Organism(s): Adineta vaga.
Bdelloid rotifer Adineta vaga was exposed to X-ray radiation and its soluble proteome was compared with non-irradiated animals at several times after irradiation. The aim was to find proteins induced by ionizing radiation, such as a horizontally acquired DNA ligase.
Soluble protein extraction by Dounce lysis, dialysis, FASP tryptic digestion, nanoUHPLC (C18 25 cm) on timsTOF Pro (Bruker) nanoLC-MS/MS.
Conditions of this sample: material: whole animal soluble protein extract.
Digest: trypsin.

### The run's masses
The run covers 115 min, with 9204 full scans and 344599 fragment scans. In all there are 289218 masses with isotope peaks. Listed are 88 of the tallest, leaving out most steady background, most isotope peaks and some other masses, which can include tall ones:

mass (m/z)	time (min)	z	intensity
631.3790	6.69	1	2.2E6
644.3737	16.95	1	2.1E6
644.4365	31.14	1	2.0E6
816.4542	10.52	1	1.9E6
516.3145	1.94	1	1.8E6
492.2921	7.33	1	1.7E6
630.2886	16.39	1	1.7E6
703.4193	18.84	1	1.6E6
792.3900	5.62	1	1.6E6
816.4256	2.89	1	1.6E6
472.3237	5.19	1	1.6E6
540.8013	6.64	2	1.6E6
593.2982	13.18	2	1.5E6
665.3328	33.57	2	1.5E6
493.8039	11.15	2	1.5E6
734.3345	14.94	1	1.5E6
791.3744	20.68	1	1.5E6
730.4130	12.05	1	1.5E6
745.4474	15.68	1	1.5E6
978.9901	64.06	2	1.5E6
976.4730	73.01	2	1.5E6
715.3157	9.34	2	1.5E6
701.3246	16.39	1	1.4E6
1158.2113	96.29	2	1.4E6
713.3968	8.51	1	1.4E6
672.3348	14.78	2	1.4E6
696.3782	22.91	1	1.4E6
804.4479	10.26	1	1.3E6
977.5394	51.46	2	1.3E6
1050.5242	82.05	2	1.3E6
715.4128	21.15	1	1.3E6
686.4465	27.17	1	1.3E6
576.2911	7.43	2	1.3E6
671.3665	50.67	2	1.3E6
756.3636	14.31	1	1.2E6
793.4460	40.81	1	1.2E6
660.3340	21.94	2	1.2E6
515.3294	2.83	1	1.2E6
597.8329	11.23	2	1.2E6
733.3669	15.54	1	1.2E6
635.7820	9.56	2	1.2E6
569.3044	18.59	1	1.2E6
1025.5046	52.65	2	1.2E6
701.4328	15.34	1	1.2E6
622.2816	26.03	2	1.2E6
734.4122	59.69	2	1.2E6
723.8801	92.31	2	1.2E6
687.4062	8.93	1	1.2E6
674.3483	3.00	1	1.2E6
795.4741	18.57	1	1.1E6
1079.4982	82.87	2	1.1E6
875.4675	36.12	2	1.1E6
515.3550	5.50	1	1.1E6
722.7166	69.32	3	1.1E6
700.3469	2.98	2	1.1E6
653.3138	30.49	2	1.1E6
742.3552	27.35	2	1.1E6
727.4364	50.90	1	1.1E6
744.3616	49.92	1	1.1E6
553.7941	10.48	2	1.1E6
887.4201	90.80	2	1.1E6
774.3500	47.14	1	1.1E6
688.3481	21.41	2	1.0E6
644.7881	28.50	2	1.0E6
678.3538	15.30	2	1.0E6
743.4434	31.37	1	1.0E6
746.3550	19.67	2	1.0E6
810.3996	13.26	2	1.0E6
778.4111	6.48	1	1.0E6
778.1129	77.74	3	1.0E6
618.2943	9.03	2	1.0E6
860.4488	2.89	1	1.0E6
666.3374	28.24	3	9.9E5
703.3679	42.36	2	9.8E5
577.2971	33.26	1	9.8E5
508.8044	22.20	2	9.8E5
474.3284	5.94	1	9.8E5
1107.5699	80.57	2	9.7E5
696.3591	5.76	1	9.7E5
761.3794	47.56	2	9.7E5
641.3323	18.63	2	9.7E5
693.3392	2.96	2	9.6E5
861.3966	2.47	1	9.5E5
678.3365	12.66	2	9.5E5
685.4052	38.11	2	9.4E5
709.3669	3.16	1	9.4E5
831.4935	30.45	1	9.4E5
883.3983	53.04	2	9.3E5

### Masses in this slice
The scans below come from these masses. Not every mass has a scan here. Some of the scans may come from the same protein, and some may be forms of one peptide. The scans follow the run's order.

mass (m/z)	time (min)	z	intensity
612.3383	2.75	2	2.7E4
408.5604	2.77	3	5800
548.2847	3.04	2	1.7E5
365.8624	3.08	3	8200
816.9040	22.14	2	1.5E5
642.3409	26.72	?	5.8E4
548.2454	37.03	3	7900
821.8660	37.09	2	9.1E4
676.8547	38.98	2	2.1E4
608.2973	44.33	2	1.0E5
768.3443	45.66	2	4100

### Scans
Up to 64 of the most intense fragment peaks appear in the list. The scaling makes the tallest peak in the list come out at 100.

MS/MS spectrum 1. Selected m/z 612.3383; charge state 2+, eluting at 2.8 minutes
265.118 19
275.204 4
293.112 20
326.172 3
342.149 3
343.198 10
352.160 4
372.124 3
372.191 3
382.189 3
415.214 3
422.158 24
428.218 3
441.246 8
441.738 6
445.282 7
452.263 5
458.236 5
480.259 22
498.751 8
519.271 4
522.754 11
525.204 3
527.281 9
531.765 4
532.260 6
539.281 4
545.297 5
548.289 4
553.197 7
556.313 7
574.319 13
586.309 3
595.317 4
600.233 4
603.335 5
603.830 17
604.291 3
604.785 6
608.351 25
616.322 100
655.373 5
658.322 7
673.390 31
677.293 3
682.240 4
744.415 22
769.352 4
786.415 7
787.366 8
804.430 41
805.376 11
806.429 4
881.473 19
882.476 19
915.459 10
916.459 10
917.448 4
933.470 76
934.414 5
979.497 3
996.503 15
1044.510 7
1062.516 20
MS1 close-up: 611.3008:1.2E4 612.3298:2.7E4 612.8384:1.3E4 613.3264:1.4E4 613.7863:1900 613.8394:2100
Leading candidate: KVDHKPSAWR, very strong
Labelled peaks: b3-NH3+ at 326.172 | b3+ at 343.198 | VDH internal at 352.160 | y3-NH3+ at 415.214 | y7++ at 441.246 | a4+ at 452.263 | b4+ at 480.259 | y8++ at 498.751 | y4+ at 519.271 | y9-H2O++ at 539.281 | y9++ at 548.289 | p-H2O++ at 603.335 | p-NH3++ at 603.830 | b5+ at 608.351 | y5+ at 616.322 | y6+ at 744.415 | y7+ at 881.473 | y7+ M+1 at 882.476 | y8+ at 996.503

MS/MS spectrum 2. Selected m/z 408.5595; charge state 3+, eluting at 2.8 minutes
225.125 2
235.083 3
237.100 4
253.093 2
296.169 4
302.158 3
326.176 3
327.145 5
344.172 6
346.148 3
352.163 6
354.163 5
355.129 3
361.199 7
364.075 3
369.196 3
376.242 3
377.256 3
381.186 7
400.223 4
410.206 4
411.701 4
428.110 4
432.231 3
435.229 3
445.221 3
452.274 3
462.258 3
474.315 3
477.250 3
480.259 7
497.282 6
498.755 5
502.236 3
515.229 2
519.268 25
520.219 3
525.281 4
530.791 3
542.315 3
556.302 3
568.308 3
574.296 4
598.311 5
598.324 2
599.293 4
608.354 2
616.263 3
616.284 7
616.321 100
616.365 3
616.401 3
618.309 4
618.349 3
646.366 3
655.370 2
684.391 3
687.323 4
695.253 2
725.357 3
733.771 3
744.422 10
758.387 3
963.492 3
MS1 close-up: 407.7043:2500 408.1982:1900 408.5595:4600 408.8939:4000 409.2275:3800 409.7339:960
Same neutral mass as scan 1, at another charge and at about the same time. Shared peaks include that scan's b4+, b5+, y4+, y5+, y6+ and y8++.
Leading candidate: KVDHKPSAWR, very strong
Labelled peaks: DH internal at 253.093 | b5-NH3++ at 296.169 | y2-NH3+ at 344.172 | VDH internal at 352.163 | y2+ at 361.199 | DHK internal at 381.186 | b4+ at 480.259 | y8++ at 498.755 | y4-NH3+ at 502.236 | y4+ at 519.268 | b9++ at 525.281 | y5-H2O+ at 598.311 | y5-NH3+ at 599.293 | b5+ at 608.354 | y5+ at 616.321 | y6+ at 744.422

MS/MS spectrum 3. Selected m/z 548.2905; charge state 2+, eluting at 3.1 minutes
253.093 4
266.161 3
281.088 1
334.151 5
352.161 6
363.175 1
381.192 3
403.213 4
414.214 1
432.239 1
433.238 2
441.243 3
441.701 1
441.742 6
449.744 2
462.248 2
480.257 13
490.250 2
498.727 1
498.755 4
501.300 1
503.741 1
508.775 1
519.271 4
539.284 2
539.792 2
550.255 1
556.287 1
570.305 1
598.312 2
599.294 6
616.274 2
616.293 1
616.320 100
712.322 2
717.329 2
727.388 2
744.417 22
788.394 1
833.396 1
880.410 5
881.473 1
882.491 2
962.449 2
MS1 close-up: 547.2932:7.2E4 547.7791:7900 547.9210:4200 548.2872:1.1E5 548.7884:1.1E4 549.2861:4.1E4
Compared with scan 2, this peptide measures about 128.09 Da lighter. The peaks in common include scan 2's y4+, y5+, y6+ and y8++. Moved by the same mass: scan 2's b4+ to 352.161 (b3+ here), b5+ to 480.257 (b4+ here).
Leading candidate: VDHKPSAWR, very strong
Labelled peaks: DH internal at 253.093 | HK internal at 266.161 | b3-H2O+ at 334.151 | b3+ at 352.161 | y3+ at 432.239 | y7++ at 441.243 | b4-H2O+ at 462.248 | b4+ at 480.257 | y8++ at 498.755 | y4+ at 519.271 | p-H2O++ at 539.284 | y5-H2O+ at 598.312 | y5-NH3+ at 599.294 | y5+ at 616.320 | y6-NH3+ at 727.388 | y6+ at 744.417 | y7+ at 881.473

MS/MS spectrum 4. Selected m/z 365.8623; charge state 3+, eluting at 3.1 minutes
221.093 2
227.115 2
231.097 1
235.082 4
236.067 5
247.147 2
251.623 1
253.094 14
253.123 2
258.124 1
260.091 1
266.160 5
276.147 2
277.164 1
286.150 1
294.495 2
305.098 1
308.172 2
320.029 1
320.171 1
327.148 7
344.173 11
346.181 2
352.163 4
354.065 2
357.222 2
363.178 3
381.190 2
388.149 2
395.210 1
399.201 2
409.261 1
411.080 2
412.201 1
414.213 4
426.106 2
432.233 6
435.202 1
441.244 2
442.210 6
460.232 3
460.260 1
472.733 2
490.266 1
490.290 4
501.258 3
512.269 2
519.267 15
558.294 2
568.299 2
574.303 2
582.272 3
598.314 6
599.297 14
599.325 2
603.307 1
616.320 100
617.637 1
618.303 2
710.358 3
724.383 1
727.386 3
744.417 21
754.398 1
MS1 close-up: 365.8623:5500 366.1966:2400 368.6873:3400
The same neutral mass as scan 3, at another charge and at about the same time. Shared peaks include that scan's b3+, y3+, y4+, y5+, y6+ and y7++.
Leading candidate: VDHKPSAWR, very strong
Labelled peaks: y4-NH3++ at 251.623 | DH internal at 253.094 | AW internal at 258.124 | HK internal at 266.160 | y7+++ at 294.495 | y2-NH3+ at 344.173 | b3+ at 352.163 | DHK internal at 381.190 | y3+ at 432.233 | y7++ at 441.244 | PSAW internal at 442.210 | y4-H2O+ at 501.258 | y4+ at 519.267 | y5-H2O+ at 598.314 | y5-NH3+ at 599.297 | y5+ at 616.320 | y6-NH3+ at 727.386 | y6+ at 744.417

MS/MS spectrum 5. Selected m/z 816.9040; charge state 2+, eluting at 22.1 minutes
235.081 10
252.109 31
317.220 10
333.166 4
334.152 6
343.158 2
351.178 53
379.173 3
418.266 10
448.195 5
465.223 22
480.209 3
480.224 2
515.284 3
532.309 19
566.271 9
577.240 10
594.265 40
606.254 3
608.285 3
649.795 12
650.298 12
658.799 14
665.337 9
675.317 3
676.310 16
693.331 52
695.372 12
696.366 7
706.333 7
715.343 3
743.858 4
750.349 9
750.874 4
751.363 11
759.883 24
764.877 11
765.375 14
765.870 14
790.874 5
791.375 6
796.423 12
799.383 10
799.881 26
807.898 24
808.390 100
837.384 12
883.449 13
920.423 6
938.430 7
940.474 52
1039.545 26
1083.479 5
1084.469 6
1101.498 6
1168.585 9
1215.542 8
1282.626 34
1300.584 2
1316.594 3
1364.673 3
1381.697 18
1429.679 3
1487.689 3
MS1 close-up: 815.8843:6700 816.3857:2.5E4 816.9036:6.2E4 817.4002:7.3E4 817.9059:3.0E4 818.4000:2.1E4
Leading candidate: not identified

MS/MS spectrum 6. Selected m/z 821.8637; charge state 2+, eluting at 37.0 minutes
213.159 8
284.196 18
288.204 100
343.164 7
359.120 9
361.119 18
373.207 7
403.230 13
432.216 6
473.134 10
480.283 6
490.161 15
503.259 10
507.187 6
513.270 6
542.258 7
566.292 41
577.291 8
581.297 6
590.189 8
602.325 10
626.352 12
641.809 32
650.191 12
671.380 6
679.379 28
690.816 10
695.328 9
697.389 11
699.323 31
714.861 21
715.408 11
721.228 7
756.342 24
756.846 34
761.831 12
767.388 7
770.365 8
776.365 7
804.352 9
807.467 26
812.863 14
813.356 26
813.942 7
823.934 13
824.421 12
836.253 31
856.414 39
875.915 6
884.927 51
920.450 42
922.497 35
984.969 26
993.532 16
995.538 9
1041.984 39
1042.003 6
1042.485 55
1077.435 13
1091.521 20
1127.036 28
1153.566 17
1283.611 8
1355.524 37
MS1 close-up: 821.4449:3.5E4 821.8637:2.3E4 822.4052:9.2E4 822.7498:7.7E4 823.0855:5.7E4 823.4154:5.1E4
Leading candidate: MNDEC[+57.0215]ADKIYDIR, very strong
Labelled peaks: y2+ at 288.204 | NDE internal at 359.120 | b3+ at 361.119 | y3+ at 403.230 | b4-NH3+ at 473.134 | b4+ at 490.161 | y4+ at 566.292 | y9++ at 577.291 | y10++ at 641.809 | b5+ at 650.191 | y5+ at 679.379 | y11-NH3++ at 690.816 | y11++ at 699.323 | b6+ at 721.228 | y12++ at 756.342 | y12++ M+1 at 756.846 | y6+ at 807.467 | p-H2O++ at 812.863 | p-NH3++ at 813.356 | b7+ at 836.253 | y7+ at 922.497 | y8+ at 993.532 | b9+ at 1077.435 | y9+ at 1153.566 | b11+ at 1355.524

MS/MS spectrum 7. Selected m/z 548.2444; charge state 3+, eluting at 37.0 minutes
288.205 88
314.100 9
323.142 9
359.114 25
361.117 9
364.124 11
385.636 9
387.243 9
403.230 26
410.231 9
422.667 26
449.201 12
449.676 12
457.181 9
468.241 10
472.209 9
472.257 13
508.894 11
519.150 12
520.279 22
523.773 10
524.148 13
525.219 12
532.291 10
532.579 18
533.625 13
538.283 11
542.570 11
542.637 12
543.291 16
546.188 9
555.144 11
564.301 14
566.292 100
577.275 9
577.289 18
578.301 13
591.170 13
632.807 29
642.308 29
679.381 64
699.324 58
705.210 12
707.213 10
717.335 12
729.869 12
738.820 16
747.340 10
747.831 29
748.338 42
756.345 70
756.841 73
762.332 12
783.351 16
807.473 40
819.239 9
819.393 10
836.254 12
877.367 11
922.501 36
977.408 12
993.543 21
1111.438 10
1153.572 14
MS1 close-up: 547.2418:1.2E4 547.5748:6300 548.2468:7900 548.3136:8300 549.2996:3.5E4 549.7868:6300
Same neutral mass as scan 6, at another charge and at about the same time. Shared peaks include scan 6's y5+, y6+, y7+, y8+, y9+, y9++, y11++ and y12++.
Leading candidate: MNDEC[+57.0215]ADKIYDIR, very strong
Labelled peaks: y2+ at 288.205 | b3+ at 361.117 | y3+ at 403.230 | NDEC[+57.0215] internal at 519.150 | DKIY internal at 520.279 | p-NH3+++ at 542.570 | y4+ at 566.292 | y9++ at 577.289 | y10-H2O++ at 632.807 | y5+ at 679.381 | y11++ at 699.324 | y12-H2O++ at 747.340 | y12-NH3++ at 747.831 | y12-NH3++ M+1 at 748.338 | y12++ at 756.345 | y12++ M+1 at 756.841 | y6+ at 807.473 | b7-NH3+ at 819.239 | b7+ at 836.254 | y7+ at 922.501 | y8+ at 993.543 | y9+ at 1153.572

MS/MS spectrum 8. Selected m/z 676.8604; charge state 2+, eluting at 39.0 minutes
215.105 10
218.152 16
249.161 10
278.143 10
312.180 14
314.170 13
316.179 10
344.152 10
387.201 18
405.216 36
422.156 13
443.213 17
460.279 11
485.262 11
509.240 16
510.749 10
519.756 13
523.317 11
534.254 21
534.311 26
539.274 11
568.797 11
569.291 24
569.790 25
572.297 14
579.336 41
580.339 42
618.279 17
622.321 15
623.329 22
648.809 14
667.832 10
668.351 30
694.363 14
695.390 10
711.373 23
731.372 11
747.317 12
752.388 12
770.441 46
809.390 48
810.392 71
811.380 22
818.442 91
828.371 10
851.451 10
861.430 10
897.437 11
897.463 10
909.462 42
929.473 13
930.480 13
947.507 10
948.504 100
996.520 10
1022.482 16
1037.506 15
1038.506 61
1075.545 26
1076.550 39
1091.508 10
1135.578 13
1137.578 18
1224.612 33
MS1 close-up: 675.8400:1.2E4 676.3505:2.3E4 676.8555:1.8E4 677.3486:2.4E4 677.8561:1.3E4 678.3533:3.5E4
Leading candidate: KFEPVYEEIAK, very strong
Labelled peaks: y2+ at 218.152 | EIA internal at 314.170 | b3-H2O+ at 387.201 | b3+ at 405.216 | YEE internal at 422.156 | EEIA internal at 443.213 | y4+ at 460.279 | y9++ at 539.274 | y5-NH3+ at 572.297 | PVYEE internal at 618.279 | p-NH3++ at 668.351 | y6+ at 752.388 | y7+ at 851.451 | y8-H2O+ at 930.480 | y8+ at 948.504 | b8+ at 1022.482 | b9+ at 1135.578 | y10+ at 1224.612

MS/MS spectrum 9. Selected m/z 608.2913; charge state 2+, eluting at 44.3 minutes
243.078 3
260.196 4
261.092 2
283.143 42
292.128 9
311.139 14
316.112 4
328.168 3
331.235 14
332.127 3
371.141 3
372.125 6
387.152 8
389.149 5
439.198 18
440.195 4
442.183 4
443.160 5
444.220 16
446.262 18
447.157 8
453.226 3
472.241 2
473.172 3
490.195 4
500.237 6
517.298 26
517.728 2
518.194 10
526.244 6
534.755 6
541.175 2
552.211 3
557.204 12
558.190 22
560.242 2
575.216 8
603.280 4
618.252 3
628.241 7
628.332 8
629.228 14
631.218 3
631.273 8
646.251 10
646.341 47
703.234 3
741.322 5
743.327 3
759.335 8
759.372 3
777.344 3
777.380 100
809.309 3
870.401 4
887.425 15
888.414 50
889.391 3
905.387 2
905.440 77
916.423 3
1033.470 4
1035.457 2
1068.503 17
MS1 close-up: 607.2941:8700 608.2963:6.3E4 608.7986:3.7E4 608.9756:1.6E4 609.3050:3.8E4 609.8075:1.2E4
Leading candidate: FYQMEADALK, very strong
Labelled peaks: ME-H2O internal at 243.078 | y2+ at 260.196 | ME internal at 261.092 | a2+ at 283.143 | YQ internal at 292.128 | b2+ at 311.139 | EAD internal at 316.112 | y3+ at 331.235 | MEA internal at 332.127 | QME-H2O internal at 371.141 | EADA internal at 387.152 | QME internal at 389.149 | b3+ at 439.198 | y8-H2O++ at 444.220 | y4+ at 446.262 | MEAD internal at 447.157 | y8++ at 453.226 | y5+ at 517.298 | y9-NH3++ at 526.244 | y9++ at 534.755 | YQME internal at 552.211 | y6-H2O+ at 628.332 | y6+ at 646.341 | y7-H2O+ at 759.372 | y7+ at 777.380 | y8-H2O+ at 887.425 | y8-NH3+ at 888.414 | y8+ at 905.440 | y9+ at 1068.503

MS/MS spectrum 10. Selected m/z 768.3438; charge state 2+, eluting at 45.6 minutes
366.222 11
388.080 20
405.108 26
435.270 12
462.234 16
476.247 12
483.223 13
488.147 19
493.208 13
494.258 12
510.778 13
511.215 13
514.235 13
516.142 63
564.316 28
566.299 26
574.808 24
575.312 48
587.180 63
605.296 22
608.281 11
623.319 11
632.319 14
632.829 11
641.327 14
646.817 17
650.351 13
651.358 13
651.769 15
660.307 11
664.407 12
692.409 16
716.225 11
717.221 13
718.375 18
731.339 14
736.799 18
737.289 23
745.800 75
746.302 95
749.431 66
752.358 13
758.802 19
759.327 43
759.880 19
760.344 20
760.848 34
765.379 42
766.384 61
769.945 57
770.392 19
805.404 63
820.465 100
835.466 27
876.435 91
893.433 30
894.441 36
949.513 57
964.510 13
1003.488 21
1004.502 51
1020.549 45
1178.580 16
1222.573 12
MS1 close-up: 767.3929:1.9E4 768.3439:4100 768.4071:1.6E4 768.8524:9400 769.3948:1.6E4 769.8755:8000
Leading candidate: none found

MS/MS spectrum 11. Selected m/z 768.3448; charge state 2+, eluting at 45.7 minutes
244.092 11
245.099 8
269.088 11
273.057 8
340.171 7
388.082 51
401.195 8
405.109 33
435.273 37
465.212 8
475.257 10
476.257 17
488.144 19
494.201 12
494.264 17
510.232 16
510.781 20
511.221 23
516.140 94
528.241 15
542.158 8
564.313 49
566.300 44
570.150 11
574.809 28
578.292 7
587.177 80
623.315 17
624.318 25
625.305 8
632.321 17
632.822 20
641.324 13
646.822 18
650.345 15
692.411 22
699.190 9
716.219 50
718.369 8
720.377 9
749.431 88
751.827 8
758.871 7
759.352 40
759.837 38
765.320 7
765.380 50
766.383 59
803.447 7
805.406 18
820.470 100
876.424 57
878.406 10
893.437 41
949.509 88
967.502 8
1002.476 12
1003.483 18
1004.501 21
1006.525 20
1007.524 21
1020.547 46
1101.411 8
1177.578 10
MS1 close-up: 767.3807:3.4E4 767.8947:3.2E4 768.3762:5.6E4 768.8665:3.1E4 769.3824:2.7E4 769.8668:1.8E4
Leading candidate: C[+39.9949]EDQAEAGKEFLR, moderate
Labelled peaks: DQ internal at 244.092 | b2+ at 273.057 | b3+ at 388.082 | y3+ at 435.273 | y8++ at 475.257 | a4+ at 488.144 | y9++ at 510.781 | b4+ at 516.140 | y4+ at 564.313 | y10-NH3++ at 566.300 | b5-NH3+ at 570.150 | y10++ at 574.809 | b5+ at 587.177 | y11-H2O++ at 623.315 | y11++ at 632.321 | y11++ M+1 at 632.822 | y5+ at 692.411 | b6-NH3+ at 699.190 | b6+ at 716.219 | y6+ at 749.431 | p-NH3++ at 759.837 | y7-NH3+ at 803.447 | y7+ at 820.470 | y8+ at 949.509 | y9+ at 1020.547 | b10+ at 1101.411

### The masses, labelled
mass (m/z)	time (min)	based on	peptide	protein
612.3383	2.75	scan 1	KVDHKPSAWR	Uncharacterized protein (A0A818QS67)
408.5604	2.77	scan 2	KVDHKPSAWR	Uncharacterized protein (A0A818QS67)
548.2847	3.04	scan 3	VDHKPSAWR	Uncharacterized protein (A0A818QS67)
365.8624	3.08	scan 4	VDHKPSAWR	Uncharacterized protein (A0A818QS67)
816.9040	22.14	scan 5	unlabelled	-
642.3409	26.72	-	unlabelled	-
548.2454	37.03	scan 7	MNDEC[+57.0215]ADKIYDIR	Uncharacterized protein (A0A818QS67)
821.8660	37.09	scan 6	MNDEC[+57.0215]ADKIYDIR	Uncharacterized protein (A0A818QS67)
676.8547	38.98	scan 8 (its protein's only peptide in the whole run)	KFEPVYEEIAK	Thioredoxin domain-containing protein (A0A815GPM7) (rests on one peptide)
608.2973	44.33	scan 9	FYQMEADALK	Uncharacterized protein (A0A818QS67)
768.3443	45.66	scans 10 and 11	C[+39.9949]EDQAEAGKEFLR (uncertain)	a variant or close relative of Uncharacterized protein (A0A818QS67), if the peptide is right

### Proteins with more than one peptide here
- Scans 1, 2, 3, 4, 6, 7 and 9: 4 peptides of Uncharacterized protein (BJG266_LOCUS10020, A0A818QS67, Adineta steineri). These scans cover residues 73-82, 96-108 and 128-137 of its 161 residues. Scan 11 may belong here too.